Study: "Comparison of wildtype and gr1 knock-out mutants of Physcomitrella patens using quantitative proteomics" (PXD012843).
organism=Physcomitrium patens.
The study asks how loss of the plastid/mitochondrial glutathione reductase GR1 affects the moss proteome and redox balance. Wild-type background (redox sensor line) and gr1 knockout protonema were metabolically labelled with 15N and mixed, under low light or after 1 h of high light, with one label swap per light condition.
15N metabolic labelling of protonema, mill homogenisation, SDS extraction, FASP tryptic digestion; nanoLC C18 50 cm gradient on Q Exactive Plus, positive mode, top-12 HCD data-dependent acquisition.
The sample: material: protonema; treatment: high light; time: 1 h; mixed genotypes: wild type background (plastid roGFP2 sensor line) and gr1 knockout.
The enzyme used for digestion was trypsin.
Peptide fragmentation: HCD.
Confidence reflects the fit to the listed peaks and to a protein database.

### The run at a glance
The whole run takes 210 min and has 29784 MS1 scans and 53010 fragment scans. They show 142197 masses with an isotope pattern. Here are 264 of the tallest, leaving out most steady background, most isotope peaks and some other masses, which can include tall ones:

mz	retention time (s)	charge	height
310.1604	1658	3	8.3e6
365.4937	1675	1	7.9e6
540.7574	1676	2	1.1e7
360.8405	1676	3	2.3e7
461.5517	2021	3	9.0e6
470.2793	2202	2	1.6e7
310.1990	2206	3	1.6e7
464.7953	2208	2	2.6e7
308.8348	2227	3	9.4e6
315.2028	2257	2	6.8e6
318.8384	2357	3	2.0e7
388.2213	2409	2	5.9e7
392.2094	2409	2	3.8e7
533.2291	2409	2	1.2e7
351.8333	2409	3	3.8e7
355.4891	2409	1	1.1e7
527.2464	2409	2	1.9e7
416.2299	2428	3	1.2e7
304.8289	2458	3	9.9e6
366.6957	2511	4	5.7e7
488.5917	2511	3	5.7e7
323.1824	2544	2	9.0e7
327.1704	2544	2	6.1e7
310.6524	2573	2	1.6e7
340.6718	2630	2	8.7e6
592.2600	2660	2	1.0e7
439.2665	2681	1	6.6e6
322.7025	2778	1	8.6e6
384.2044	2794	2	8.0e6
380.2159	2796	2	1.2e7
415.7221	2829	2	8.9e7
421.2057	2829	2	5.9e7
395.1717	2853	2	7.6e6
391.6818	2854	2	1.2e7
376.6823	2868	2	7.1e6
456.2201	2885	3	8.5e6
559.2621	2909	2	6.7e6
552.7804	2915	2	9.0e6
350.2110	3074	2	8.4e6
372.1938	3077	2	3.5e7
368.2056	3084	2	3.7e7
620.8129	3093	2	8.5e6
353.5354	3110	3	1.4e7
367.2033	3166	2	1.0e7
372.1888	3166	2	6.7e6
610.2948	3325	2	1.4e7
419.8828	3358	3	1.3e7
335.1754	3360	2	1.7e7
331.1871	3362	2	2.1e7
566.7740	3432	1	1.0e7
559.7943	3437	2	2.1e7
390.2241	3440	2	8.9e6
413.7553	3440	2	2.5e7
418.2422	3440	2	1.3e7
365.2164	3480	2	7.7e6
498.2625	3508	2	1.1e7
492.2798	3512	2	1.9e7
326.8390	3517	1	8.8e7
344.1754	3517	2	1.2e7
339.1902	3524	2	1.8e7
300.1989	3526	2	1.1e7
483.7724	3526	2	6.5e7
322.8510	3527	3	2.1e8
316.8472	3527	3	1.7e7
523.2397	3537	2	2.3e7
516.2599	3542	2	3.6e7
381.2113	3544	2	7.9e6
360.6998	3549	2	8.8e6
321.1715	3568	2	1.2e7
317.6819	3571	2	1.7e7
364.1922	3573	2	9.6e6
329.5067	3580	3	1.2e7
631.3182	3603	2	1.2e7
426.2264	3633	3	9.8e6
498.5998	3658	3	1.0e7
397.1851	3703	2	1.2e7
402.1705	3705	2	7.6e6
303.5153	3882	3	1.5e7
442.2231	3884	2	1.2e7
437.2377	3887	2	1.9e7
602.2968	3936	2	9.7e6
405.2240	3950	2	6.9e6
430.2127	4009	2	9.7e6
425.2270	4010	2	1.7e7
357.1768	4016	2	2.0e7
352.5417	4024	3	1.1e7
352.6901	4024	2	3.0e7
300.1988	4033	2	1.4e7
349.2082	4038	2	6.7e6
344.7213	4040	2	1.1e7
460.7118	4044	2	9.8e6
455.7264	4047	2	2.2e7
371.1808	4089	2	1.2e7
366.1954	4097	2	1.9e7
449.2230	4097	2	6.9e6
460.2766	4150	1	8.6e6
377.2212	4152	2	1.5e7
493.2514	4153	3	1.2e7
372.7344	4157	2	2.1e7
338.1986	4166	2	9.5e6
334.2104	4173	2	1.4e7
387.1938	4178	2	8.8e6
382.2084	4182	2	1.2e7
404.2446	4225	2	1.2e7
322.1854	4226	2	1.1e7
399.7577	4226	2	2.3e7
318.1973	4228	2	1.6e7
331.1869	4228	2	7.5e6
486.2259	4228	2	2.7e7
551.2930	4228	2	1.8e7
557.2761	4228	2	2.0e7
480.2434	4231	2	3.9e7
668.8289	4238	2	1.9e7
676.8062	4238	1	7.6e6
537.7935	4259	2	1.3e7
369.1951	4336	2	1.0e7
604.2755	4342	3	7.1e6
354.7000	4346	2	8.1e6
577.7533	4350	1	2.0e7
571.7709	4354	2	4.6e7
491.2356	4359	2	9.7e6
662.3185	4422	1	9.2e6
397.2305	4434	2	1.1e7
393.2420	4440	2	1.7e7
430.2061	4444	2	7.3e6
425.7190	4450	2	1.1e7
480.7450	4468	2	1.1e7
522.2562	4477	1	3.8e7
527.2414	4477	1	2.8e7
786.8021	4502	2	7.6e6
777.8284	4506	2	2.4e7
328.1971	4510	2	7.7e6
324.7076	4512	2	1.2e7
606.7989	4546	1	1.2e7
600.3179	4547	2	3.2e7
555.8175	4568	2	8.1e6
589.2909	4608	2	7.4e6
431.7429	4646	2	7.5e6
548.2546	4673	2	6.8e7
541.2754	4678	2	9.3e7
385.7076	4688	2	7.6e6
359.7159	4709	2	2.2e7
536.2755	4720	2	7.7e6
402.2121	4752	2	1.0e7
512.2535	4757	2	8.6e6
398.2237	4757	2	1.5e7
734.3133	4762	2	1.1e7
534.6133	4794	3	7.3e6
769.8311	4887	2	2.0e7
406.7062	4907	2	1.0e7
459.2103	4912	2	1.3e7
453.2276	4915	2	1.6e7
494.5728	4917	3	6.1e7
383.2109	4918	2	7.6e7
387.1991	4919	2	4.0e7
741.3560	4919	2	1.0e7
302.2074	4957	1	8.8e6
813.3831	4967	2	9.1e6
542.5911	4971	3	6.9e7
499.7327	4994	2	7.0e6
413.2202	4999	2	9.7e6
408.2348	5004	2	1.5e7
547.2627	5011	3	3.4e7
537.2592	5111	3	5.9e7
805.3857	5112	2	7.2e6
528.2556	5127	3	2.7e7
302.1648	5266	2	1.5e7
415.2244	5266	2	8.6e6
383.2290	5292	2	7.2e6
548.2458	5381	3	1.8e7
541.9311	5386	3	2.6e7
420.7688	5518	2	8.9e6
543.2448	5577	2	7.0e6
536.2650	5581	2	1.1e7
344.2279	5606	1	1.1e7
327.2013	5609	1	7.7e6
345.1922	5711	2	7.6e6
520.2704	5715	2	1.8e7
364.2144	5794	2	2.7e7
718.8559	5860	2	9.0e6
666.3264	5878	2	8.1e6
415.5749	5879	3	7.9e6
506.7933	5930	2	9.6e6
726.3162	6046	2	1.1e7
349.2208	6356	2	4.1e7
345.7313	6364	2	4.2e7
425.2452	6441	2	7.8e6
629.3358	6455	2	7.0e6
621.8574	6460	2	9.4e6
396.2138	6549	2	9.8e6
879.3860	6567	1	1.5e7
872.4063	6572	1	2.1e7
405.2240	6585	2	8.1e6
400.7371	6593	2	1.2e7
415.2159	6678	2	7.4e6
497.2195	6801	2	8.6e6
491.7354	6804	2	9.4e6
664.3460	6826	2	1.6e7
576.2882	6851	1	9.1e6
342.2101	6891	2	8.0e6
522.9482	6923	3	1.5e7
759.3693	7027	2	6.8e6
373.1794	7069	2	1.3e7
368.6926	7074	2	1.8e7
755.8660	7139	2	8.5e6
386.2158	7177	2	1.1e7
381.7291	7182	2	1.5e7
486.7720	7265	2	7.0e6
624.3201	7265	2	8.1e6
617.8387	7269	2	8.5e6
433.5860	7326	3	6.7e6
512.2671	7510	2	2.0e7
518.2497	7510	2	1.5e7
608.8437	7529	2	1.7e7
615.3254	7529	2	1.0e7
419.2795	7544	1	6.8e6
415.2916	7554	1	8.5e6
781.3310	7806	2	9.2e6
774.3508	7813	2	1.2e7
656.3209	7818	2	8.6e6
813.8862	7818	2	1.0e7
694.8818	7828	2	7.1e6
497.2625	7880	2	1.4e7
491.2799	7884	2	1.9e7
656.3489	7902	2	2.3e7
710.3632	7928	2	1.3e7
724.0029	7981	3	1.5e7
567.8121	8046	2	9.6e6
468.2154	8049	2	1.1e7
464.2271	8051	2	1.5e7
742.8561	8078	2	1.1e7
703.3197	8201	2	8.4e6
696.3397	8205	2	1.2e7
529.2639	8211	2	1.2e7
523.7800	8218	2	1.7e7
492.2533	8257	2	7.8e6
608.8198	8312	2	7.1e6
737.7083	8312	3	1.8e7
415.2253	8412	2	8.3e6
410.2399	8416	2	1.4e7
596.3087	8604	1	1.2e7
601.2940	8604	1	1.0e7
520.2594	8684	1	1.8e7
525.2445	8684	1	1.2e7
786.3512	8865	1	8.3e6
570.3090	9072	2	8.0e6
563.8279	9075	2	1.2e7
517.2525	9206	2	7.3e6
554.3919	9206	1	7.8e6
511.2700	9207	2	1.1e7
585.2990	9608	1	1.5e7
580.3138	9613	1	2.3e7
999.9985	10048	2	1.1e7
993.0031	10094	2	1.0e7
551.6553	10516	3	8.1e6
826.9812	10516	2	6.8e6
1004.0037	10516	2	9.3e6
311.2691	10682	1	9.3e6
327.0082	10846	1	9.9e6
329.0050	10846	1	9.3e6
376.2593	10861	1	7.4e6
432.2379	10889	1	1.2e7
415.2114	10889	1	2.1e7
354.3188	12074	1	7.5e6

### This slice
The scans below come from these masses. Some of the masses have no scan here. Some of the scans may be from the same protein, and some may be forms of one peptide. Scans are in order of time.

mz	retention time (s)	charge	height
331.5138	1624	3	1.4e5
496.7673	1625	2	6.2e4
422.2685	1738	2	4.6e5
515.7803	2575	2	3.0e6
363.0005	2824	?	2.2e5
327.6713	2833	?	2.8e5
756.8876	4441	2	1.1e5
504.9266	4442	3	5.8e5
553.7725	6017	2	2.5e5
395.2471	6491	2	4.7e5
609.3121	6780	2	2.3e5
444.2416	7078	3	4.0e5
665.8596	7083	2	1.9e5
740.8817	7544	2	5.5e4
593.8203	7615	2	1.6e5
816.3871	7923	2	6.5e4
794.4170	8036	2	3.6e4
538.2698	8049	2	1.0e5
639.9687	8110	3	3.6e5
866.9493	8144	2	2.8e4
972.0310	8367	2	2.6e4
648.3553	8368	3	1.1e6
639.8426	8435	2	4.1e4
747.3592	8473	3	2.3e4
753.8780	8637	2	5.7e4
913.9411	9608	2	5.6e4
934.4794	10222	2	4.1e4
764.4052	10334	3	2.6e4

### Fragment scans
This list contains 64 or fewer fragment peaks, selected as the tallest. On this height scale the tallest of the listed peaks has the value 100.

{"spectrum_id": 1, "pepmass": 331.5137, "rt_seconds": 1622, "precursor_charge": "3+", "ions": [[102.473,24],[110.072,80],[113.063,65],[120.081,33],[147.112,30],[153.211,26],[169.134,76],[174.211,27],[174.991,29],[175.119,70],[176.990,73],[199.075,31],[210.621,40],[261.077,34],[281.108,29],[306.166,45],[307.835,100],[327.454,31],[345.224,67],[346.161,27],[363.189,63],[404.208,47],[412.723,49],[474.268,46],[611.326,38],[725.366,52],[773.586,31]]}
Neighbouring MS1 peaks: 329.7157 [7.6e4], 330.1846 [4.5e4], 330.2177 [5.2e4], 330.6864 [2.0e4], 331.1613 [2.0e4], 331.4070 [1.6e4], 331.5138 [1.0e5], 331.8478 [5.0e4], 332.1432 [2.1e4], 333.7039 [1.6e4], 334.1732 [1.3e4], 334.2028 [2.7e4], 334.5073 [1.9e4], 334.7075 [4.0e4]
Peaks accounted for: 175.119 y1, 345.224 y3, 474.268 y4, 611.326 y5, 306.166 y5²⁺, 725.366 y6, 363.189 y6²⁺, 412.723 y7²⁺, 307.835 y8³⁺, 404.208 y7-NH3²⁺, 110.072 immonium H
Best hit: APVNHEGIR (0.99)
Source protein: phosphoglucomutase (alpha-D-glucose-1,6-bisphosphate-dependent) (LOC112273514, A0A7I4FD23)

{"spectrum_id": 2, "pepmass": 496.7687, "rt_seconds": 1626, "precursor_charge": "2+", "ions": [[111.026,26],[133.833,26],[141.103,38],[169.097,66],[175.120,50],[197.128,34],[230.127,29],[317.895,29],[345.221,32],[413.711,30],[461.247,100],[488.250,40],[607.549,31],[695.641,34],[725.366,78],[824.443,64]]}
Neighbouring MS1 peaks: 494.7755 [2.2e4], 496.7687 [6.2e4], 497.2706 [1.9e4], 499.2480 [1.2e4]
The same neutral mass as scan 1, in a different charge state and at about the same time. The peaks in common include scan 1's y1, y3 and y6.
Peaks accounted for: 175.120 y1, 345.221 y3, 725.366 y6, 824.443 y7, 461.247 y8²⁺, 169.097 b2, 141.103 a2, 488.250 precursor-NH3²⁺, 197.128 internal-PV
Best hit: APVNHEGIR (0.99)
Source protein: phosphoglucomutase (alpha-D-glucose-1,6-bisphosphate-dependent) (LOC112273514, A0A7I4FD23)

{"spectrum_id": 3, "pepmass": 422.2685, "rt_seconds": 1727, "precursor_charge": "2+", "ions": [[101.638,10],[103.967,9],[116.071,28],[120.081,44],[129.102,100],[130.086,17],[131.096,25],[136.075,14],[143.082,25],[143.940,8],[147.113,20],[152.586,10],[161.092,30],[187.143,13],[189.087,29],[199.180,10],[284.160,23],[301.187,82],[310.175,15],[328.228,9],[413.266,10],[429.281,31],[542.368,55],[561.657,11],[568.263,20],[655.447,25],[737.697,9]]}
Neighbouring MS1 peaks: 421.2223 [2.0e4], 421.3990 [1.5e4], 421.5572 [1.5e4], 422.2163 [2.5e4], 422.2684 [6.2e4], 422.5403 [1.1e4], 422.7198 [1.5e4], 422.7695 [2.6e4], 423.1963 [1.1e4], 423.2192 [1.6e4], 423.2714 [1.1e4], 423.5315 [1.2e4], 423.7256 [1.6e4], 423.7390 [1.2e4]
Peaks accounted for: 147.113 y1, 301.187 y3, 429.281 y4, 542.368 y5, 655.447 y6, 328.228 y6²⁺, 189.087 b2, 129.102 y1-H2O, 130.086 y1-NH3, 284.160 b3-H2O, 161.092 a2, 413.266 precursor-H2O²⁺
Best hit: STIIKPGK (0.99)
Source protein: Uncharacterized protein (LOC112273588, A9TJ15)

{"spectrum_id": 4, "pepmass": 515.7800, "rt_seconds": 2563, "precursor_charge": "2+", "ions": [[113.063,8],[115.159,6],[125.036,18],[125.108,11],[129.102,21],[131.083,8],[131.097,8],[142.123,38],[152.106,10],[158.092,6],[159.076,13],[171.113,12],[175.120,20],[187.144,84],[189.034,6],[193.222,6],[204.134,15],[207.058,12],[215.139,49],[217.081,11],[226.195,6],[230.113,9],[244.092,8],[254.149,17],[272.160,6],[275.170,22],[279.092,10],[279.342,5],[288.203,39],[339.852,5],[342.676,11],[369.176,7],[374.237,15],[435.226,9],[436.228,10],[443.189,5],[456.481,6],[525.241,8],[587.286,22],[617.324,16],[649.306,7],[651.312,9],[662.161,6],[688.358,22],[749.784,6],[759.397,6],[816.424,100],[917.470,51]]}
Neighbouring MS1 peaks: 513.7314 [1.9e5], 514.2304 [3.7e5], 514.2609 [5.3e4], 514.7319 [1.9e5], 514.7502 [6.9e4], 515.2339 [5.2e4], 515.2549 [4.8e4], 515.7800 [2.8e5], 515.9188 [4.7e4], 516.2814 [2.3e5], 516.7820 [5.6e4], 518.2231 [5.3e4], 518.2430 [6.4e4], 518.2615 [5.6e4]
Peaks accounted for: 204.134 y2, 275.170 y3, 374.237 y4, 617.324 y6, 688.358 y7, 759.397 y8, 816.424 y9, 917.470 y10, 215.139 b2, 272.160 b3, 129.102 y1-H2O, 254.149 b3-H2O, 187.144 a2, 131.083 internal-TG-CO, 159.076 internal-TG, 171.113 internal-VA, 230.113 internal-TGA, 244.092 internal-NE
Best hit: ITGAANEVAGK (0.99)
Source protein: Cyanobacterial aminoacyl-tRNA synthetase CAAD domain-containing protein (LOC112286070, A0A2K1K7R8)

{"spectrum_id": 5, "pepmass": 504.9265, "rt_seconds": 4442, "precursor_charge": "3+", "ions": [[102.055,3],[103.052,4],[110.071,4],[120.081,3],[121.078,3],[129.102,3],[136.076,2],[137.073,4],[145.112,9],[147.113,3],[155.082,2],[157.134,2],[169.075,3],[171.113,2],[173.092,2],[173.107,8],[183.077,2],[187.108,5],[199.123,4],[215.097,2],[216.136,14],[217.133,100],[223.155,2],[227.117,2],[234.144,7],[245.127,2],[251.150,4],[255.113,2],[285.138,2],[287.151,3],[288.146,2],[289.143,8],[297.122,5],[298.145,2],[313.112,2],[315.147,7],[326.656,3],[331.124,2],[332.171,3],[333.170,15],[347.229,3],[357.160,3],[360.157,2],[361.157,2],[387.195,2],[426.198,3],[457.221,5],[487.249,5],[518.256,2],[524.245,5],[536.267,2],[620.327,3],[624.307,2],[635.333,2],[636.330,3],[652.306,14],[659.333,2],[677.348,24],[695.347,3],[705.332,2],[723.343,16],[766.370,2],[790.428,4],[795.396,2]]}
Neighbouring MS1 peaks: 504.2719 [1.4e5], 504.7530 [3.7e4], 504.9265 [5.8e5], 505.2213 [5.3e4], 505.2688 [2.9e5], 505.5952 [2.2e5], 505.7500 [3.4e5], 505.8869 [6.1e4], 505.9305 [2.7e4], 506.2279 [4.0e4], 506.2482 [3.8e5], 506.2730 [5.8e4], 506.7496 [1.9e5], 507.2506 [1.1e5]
Peaks accounted for: 147.113 y1, 234.144 y2, 347.229 y3, 620.327 y6, 677.348 y7, 790.428 y8, 251.150 b2, 524.245 b5, 298.145 b6²⁺, 652.306 b7, 326.656 b7²⁺, 723.343 b8, 129.102 y1-H2O, 216.136 y2-H2O, 659.333 y7-H2O, 289.143 b6-H2O²⁺, 705.332 b8-H2O, 223.155 a2, 624.307 a7, 695.347 a8, 331.124 internal-SDAG, 110.071 immonium H
Best hit: HLASDAGAIGDGTISK (0.99)
Source protein: GDSL esterase/lipase (LOC112288160, A0A2K1L8I5)

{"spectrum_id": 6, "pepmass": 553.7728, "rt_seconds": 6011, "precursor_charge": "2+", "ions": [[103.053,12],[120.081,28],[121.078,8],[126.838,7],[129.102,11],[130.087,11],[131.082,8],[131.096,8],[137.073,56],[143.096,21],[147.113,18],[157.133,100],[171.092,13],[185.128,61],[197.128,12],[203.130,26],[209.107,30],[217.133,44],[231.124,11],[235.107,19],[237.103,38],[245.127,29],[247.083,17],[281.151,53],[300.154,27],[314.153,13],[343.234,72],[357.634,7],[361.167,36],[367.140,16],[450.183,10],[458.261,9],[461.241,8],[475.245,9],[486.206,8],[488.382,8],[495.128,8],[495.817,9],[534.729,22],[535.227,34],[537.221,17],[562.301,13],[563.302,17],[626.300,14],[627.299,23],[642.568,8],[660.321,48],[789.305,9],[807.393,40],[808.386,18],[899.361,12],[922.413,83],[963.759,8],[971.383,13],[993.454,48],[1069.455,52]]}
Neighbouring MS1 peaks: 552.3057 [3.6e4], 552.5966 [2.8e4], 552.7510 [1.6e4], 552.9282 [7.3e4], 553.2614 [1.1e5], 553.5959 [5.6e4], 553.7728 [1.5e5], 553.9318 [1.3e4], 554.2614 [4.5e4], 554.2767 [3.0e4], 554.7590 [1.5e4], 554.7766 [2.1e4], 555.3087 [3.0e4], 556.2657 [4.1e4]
Peaks accounted for: 147.113 y1, 343.234 y3, 458.261 y4, 660.321 y6, 807.393 y7, 922.413 y8, 993.454 y9, 185.128 b2, 300.154 b3, 129.102 y1-H2O, 130.087 y1-NH3, 157.133 a2, 197.128 internal-PV, 235.107 internal-FS, 120.081 immonium F
Best hit: LADFSDDPVK (0.99)
Source protein: UTP--glucose-1-phosphate uridylyltransferase (LOC112288713, A9S087)

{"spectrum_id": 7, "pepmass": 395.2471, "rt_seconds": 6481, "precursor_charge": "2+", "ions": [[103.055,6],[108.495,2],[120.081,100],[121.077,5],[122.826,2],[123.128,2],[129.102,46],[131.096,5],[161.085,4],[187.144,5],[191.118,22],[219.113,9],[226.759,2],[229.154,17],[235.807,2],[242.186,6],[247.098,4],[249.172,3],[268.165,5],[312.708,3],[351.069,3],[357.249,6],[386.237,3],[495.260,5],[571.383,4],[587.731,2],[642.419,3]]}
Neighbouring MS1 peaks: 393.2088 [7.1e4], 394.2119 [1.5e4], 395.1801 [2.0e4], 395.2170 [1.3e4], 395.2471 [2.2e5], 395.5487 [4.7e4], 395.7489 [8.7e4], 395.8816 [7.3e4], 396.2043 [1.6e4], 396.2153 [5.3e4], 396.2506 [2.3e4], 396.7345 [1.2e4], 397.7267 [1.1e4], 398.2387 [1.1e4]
Peaks accounted for: 229.154 y2, 357.249 y3, 571.383 y5, 642.419 y6, 219.113 b2, 312.708 y6-H2O²⁺, 191.118 a2, 242.186 internal-LK, 120.081 immonium F
Best hit: FATLKPL (0.95)
Source protein: 20 kDa chaperonin, chloroplastic (LOC112272813, A0A2K1IX56)

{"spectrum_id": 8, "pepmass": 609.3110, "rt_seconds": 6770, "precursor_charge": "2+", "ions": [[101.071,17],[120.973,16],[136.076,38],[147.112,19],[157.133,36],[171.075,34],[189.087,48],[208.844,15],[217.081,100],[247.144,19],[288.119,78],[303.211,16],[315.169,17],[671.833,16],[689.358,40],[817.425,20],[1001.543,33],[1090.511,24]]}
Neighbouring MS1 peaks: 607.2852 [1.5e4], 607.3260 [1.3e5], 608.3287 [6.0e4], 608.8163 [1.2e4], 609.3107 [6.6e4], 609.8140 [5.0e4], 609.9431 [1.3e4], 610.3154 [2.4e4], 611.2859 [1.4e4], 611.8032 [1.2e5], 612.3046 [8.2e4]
Peaks accounted for: 147.112 y1, 689.358 y5, 817.425 y6, 1001.543 y8, 217.081 b2, 288.119 b3, 189.087 a2, 101.071 immonium Q
Best hit: SEAIQWENIK (0.99)
Source protein: UTP--glucose-1-phosphate uridylyltransferase (LOC112288713, A9S087)

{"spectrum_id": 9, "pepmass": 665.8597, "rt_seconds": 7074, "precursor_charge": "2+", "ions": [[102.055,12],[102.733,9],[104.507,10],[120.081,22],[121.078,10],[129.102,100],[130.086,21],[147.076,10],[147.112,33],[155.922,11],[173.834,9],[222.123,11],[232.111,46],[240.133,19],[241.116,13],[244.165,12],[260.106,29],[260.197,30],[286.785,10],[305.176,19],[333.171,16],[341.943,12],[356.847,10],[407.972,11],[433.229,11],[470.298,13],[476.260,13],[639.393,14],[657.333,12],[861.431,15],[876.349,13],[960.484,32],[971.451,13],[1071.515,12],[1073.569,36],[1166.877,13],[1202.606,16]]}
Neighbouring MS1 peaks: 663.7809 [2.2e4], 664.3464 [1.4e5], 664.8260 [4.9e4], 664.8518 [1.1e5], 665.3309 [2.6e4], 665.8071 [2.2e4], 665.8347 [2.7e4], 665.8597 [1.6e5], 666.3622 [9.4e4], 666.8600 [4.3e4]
Peaks accounted for: 147.112 y1, 260.197 y2, 960.484 y8, 1073.569 y9, 1202.606 y10, 470.298 b4, 1071.515 b9, 129.102 y1-H2O, 130.086 y1-NH3, 240.133 b2-H2O, 241.116 b2-NH3, 102.055 immonium E
Best hit: KELVDDIEELK (0.99)
Source protein: Cyanobacterial aminoacyl-tRNA synthetase CAAD domain-containing protein (LOC112286070, A0A2K1K7R8)

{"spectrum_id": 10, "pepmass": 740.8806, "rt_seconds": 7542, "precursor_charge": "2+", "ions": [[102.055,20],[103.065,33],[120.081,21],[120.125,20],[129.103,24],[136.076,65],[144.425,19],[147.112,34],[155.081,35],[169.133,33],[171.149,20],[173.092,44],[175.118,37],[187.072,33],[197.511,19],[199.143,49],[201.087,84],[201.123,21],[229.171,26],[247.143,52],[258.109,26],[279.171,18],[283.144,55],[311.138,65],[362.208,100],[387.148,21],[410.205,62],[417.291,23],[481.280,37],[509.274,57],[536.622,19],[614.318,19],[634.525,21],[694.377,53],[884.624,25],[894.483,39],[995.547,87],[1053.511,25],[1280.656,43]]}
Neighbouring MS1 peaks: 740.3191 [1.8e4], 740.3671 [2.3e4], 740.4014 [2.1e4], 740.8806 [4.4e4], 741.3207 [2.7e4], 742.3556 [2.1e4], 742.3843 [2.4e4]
Peaks accounted for: 147.112 y1, 694.377 y6, 894.483 y8, 995.547 y9, 1280.656 y12, 201.087 b2, 258.109 b3, 387.148 b4, 129.103 y1-H2O, 173.092 a2, 102.055 immonium E, 136.076 immonium Y
Best hit: AEGEVTSIN[+0.9840]GVYLK (0.85)
Source protein: N-acyl-aliphatic-L-amino acid amidohydrolase (LOC112284932, A9S286)

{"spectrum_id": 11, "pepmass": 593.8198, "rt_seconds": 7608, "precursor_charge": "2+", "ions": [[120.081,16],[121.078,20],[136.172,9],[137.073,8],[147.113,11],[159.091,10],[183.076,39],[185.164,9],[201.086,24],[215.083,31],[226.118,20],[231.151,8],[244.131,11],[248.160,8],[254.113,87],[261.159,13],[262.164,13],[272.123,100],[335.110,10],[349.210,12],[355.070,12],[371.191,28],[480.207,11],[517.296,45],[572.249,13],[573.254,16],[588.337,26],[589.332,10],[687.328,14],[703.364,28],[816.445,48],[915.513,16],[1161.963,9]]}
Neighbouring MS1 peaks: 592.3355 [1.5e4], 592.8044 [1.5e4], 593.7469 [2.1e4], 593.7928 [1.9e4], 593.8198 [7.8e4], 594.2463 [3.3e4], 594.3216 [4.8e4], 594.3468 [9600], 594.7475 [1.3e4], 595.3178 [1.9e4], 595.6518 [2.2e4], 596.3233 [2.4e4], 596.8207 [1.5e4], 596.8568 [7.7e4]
Peaks accounted for: 147.113 y1, 248.160 y2, 349.210 y3, 517.296 y5, 588.337 y6, 703.364 y7, 816.445 y8, 915.513 y9, 201.086 b2, 272.123 b3, 371.191 b4, 183.076 b2-H2O, 254.113 b3-H2O, 244.131 a3
Best hit: [+42.0106]-ASAVLDAPATTK (0.99)
Source protein: UTP--glucose-1-phosphate uridylyltransferase (LOC112288713, A9S087)

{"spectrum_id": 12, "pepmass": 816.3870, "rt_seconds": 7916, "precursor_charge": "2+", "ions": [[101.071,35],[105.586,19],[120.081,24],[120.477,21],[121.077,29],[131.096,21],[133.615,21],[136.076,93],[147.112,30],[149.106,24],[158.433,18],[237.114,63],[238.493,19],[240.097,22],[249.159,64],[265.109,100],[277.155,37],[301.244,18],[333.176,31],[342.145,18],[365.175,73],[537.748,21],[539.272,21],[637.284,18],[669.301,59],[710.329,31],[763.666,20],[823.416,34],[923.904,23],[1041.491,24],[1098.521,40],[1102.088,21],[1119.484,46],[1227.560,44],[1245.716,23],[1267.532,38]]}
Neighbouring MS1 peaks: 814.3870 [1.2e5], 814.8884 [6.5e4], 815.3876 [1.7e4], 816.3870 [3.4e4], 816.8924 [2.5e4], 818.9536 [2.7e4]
Peaks accounted for: 147.112 y1, 333.176 y3, 710.329 y6, 823.416 y7, 1041.491 y9, 1098.521 y10, 1227.560 y11, 277.155 b2, 669.301 y12-H2O²⁺, 249.159 a2, 101.071 immonium Q, 120.081 immonium F, 136.076 immonium Y
Best hit: LYQEGSMLTFEGEK (0.99)
Source protein: NTF2-related export protein (LOC112278834, A0A7I4D1G9)

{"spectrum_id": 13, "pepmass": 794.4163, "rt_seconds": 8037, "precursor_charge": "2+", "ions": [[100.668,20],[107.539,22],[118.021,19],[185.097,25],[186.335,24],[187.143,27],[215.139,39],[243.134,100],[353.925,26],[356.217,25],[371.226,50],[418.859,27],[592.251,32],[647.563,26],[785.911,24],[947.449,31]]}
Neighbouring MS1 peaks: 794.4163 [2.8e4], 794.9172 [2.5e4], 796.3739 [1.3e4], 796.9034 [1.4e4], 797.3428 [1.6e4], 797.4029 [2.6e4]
Peaks accounted for: 592.251 y5, 947.449 y8, 243.134 b2, 356.217 b3, 215.139 a2, 785.911 precursor-NH3²⁺
Best hit: LELATLNQISDNEK (0.90)
Source protein: UTP--glucose-1-phosphate uridylyltransferase (LOC112288713, A9S087)

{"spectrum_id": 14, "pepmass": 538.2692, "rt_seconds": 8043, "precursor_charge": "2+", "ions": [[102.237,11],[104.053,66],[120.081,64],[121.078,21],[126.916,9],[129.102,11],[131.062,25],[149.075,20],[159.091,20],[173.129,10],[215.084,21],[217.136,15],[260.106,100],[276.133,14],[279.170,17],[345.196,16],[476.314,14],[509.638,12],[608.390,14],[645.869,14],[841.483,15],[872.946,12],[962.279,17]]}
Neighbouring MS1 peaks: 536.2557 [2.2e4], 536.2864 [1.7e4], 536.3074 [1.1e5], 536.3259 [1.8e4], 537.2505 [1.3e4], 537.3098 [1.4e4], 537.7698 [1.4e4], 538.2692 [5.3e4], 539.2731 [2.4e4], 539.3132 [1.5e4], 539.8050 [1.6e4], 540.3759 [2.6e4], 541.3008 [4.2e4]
Peaks accounted for: -
Best hit: none found

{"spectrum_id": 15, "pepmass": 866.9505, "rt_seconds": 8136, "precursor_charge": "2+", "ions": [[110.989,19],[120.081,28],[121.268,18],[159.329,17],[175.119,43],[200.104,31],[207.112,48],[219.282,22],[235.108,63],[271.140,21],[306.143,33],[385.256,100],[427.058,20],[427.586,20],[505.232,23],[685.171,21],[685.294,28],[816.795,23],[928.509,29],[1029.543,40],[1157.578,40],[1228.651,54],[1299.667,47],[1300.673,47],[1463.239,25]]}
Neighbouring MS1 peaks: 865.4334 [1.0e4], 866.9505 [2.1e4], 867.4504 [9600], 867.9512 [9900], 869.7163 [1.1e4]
Peaks accounted for: 175.119 y1, 385.256 y3, 928.509 y8, 1029.543 y9, 1228.651 y11, 1299.667 y12, 235.108 b2, 306.143 b3, 505.232 b5, 207.112 a2, 200.104 internal-AQ, 271.140 internal-AQA, 120.081 immonium F, 1300.673 y12+i
Best hit: SFAQAAQTETEALPLR (0.99)
Source protein: Eukaryotic translation initiation factor 3 subunit H (LOC112277620, A0A7I4CZP8)

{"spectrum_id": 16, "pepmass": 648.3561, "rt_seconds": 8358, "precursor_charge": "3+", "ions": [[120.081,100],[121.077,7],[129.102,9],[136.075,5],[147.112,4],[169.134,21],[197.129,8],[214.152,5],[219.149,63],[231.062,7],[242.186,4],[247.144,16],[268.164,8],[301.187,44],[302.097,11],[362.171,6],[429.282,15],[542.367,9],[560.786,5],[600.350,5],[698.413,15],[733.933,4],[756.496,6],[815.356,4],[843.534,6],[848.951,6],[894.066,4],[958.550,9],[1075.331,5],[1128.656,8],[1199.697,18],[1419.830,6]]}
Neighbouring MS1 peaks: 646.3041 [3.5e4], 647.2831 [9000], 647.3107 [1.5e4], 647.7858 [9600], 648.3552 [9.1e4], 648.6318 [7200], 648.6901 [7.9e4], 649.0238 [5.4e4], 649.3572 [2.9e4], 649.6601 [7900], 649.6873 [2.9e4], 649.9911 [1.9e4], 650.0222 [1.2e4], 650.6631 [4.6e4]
Compared with scan 3, the neutral mass is about 1099.52 Da heavier. The peaks in common include scan 3's y1, y3, y4 and y5.
Peaks accounted for: 147.112 y1, 301.187 y3, 429.282 y4, 542.367 y5, 756.496 y7, 843.534 y8, 958.550 y9, 1128.656 y11, 1199.697 y12, 600.350 y12²⁺, 698.413 y14²⁺, 733.933 y15²⁺, 848.951 y17²⁺, 247.144 b2, 362.171 b3, 129.102 y1-H2O, 219.149 a2, 169.134 internal-PV-CO, 197.129 internal-PV, 231.062 internal-DD, 242.186 internal-IK, 268.164 internal-APV, 302.097 internal-DDA, 120.081 immonium F
Best hit: FVDDAPVAGLDSTIIKPGK (0.99)
Source protein: Uncharacterized protein (LOC112273588, A9TJ15)

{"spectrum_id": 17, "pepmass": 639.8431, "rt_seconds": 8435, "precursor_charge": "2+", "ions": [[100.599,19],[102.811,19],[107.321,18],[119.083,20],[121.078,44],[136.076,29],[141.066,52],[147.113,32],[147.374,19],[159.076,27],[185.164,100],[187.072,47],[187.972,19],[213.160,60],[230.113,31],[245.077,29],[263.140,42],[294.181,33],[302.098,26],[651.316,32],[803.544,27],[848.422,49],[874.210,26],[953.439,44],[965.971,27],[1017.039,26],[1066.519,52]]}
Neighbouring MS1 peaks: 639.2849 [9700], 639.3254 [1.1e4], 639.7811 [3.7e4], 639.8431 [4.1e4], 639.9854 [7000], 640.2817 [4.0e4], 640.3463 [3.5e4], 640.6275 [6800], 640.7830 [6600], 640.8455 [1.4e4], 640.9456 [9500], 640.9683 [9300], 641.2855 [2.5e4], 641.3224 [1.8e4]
Peaks accounted for: 147.113 y1, 651.316 y5, 953.439 y8, 1066.519 y9, 213.160 b2, 185.164 a2
Best hit: LVLSTNPFMEK (0.90)
Source protein: Eukaryotic translation initiation factor 3 subunit H (LOC112277620, A0A7I4CZP8)

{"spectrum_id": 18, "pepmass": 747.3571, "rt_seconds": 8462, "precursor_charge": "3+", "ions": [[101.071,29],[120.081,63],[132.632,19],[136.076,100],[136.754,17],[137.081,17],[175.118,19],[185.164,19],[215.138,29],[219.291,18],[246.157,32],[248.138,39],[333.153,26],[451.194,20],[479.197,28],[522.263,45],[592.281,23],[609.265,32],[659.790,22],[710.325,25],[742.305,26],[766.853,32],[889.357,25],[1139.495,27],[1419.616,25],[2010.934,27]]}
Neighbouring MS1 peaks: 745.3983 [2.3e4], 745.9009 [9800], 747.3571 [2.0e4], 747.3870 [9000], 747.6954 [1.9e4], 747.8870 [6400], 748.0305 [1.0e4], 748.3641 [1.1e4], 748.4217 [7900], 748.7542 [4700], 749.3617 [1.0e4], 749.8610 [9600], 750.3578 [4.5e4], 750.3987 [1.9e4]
Peaks accounted for: 175.118 y1, 246.157 y2, 742.305 y6, 889.357 y7, 609.265 y11²⁺, 659.790 y12²⁺, 1419.616 y13, 710.325 y13²⁺, 766.853 y14²⁺, 333.153 b3, 479.197 b4-NH3, 592.281 b5-NH3, 101.071 a1, 248.138 a2, 215.138 internal-LT, 120.081 immonium F, 136.076 immonium Y, 137.081 immonium Y+i
Best hit: QFGYIVLTTSAGIM[+15.9949]DHDEAR (0.90)
Source protein: Predicted protein (LOC112279359, A9RB78)

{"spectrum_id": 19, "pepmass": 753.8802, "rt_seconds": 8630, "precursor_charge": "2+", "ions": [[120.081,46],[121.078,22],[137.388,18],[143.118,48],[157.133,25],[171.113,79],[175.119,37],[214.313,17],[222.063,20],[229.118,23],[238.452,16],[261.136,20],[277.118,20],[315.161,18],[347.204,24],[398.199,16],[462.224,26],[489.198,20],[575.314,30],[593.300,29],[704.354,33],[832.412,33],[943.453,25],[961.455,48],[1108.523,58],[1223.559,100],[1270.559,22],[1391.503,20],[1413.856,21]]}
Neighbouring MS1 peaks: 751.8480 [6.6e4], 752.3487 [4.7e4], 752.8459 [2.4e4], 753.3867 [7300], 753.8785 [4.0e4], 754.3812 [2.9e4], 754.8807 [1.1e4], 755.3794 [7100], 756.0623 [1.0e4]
Peaks accounted for: 175.119 y1, 347.204 y3, 462.224 y4, 575.314 y5, 704.354 y6, 832.412 y7, 961.455 y8, 1108.523 y9, 1223.559 y10, 171.113 b2, 943.453 y8-H2O, 143.118 a2, 229.118 internal-ID, 277.118 internal-FE, 120.081 immonium F
Best hit: VAIDFEQELDTAR (0.50); or VALDFEQELDTAR (0.50)
Mass alone cannot separate the I and L versions.
Source protein: Actin 5 (Act5, A9TZ58)

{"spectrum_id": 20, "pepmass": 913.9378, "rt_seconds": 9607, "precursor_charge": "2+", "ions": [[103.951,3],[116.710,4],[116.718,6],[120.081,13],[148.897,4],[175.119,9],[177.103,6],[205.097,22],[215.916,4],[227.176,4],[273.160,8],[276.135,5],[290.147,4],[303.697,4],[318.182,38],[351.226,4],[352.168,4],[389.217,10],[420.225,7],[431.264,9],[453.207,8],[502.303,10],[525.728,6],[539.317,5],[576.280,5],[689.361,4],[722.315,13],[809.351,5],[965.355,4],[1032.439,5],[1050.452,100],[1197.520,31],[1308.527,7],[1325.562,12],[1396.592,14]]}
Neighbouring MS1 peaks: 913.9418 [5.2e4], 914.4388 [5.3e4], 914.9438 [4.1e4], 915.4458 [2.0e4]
Peaks accounted for: 175.119 y1, 290.147 y2, 453.207 y3, 722.315 y6, 809.351 y7, 1050.452 y10, 525.728 y10²⁺, 1197.520 y11, 1325.562 y12, 205.097 b2, 318.182 b3, 431.264 b4, 502.303 b5, 1032.439 y10-H2O, 177.103 a2, 227.176 internal-LL, 276.135 internal-QF, 120.081 immonium F
Best hit: GFLLAQFPGSSPGDYDR (0.99)
Source protein: GDSL esterase/lipase (LOC112288160, A0A2K1L8I5)

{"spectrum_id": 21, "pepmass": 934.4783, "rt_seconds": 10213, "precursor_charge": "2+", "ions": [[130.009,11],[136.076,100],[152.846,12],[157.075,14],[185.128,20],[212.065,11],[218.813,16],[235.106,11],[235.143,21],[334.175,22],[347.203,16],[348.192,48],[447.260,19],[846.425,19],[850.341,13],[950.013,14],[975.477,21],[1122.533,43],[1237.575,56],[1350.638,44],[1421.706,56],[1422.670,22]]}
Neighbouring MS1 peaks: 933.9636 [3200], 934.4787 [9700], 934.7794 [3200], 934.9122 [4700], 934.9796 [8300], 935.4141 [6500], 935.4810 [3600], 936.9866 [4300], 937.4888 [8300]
Peaks accounted for: 347.203 y3, 846.425 y7, 975.477 y8, 1122.533 y9, 1237.575 y10, 1350.638 y11, 1421.706 y12, 185.128 b2, 348.192 b3, 447.260 b4, 235.106 internal-AY, 334.175 internal-AYV, 136.076 immonium Y
Best hit: LAYVALDFEQELETAR (0.99)
Source protein: a variant or close relative of Actin 5 (Act5, A9TZ58)

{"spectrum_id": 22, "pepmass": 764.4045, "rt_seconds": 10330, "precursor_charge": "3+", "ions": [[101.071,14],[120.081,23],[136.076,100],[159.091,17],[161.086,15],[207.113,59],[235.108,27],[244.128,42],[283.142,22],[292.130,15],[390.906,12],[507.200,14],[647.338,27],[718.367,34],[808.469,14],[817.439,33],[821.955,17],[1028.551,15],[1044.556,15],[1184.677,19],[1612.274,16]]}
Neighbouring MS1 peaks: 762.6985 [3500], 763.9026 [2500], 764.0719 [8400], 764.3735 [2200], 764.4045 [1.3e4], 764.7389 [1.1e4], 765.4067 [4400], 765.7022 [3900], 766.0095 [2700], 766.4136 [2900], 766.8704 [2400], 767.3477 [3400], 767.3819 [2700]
Peaks accounted for: 647.338 y6, 718.367 y7, 817.439 y8, 821.955 y15²⁺, 1028.551 y19²⁺, 235.108 b2, 292.130 b3, 207.113 a2, 244.128 internal-DK, 101.071 immonium Q, 136.076 immonium Y
Best hit: AYGEQVLDKLDQLVASDANLK picked at isotope +1 (0.90)
Source protein: phosphoglucomutase (alpha-D-glucose-1,6-bisphosphate-dependent) (LOC112273514, A0A7I4FD23)

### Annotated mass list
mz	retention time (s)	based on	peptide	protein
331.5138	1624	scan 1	APVNHEGIR	phosphoglucomutase (alpha-D-glucose-1,6-bisphosphate-dependent) (A0A7I4FD23)
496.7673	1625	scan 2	APVNHEGIR	phosphoglucomutase (alpha-D-glucose-1,6-bisphosphate-dependent) (A0A7I4FD23)
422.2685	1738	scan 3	STIIKPGK	Uncharacterized protein (A9TJ15)
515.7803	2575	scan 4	ITGAANEVAGK	Cyanobacterial aminoacyl-tRNA synthetase CAAD domain-containing protein (A0A2K1K7R8)
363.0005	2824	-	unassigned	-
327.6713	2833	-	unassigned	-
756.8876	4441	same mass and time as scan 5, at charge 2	HLASDAGAIGDGTISK	GDSL esterase/lipase (A0A2K1L8I5)
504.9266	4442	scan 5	HLASDAGAIGDGTISK	GDSL esterase/lipase (A0A2K1L8I5)
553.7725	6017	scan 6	LADFSDDPVK	UTP--glucose-1-phosphate uridylyltransferase (A9S087)
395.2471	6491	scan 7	FATLKPL	20 kDa chaperonin, chloroplastic (A0A2K1IX56)
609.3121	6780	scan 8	SEAIQWENIK	UTP--glucose-1-phosphate uridylyltransferase (A9S087)
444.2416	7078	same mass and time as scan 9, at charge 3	KELVDDIEELK	Cyanobacterial aminoacyl-tRNA synthetase CAAD domain-containing protein (A0A2K1K7R8)
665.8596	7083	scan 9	KELVDDIEELK	Cyanobacterial aminoacyl-tRNA synthetase CAAD domain-containing protein (A0A2K1K7R8)
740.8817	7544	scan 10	AEGEVTSIN[+0.9840]GVYLK	N-acyl-aliphatic-L-amino acid amidohydrolase (A9S286)
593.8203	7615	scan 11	[+42.0106]-ASAVLDAPATTK	UTP--glucose-1-phosphate uridylyltransferase (A9S087)
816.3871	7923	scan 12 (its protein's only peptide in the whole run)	LYQEGSMLTFEGEK	NTF2-related export protein (A0A7I4D1G9) (rests on one peptide)
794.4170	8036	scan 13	LELATLNQISDNEK	UTP--glucose-1-phosphate uridylyltransferase (A9S087)
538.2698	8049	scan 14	unassigned	-
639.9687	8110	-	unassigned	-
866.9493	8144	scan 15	SFAQAAQTETEALPLR	Eukaryotic translation initiation factor 3 subunit H (A0A7I4CZP8)
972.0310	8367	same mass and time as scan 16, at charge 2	FVDDAPVAGLDSTIIKPGK	Uncharacterized protein (A9TJ15)
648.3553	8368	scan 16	FVDDAPVAGLDSTIIKPGK	Uncharacterized protein (A9TJ15)
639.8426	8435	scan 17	LVLSTNPFMEK	Eukaryotic translation initiation factor 3 subunit H (A0A7I4CZP8)
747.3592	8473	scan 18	QFGYIVLTTSAGIM[+15.9949]DHDEAR	Predicted protein (A9RB78)
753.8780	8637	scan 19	VAIDFEQELDTAR (I or L uncertain)	Act5
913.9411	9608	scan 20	GFLLAQFPGSSPGDYDR	GDSL esterase/lipase (A0A2K1L8I5)
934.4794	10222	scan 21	LAYVALDFEQELETAR	a variant or close relative of Act5
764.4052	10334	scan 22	AYGEQVLDKLDQLVASDANLK picked at isotope +1	phosphoglucomutase (alpha-D-glucose-1,6-bisphosphate-dependent) (A0A7I4FD23)

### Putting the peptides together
- Scans 1, 2 and 22: 2 peptides of phosphoglucomutase (alpha-D-glucose-1,6-bisphosphate-dependent) (LOC112273514, A0A7I4FD23). These scans cover residues 529-549 and 551-559 of its 617 residues.
- Scans 3 and 16: 2 peptides of Uncharacterized protein (LOC112273588, A9TJ15). These scans cover residues 168-186 of its 279 residues.
- Scans 4 and 9: 2 peptides of Cyanobacterial aminoacyl-tRNA synthetase CAAD domain-containing protein (LOC112286070, A0A2K1K7R8). These scans cover residues 151-161 and 164-174 of its 174 residues.
- Scans 5 and 20: 2 peptides of GDSL esterase/lipase (LOC112288160, A0A2K1L8I5). These scans cover residues 155-170 and 242-258 of its 403 residues.
- Scans 6, 8, 11 and 13: 4 peptides of UTP--glucose-1-phosphate uridylyltransferase (LOC112288713, A9S087). These scans cover residues 2-13, 22-35, 50-59 and 72-81 of its 474 residues.
- Scans 15 and 17: 2 peptides of Eukaryotic translation initiation factor 3 subunit H (LOC112277620, A0A7I4CZP8). These scans cover residues 11-26 and 243-253 of its 363 residues.
- Scans 19 and 21: 2 peptides of Actin 5 (Act5, A9TZ58) or of its close relatives.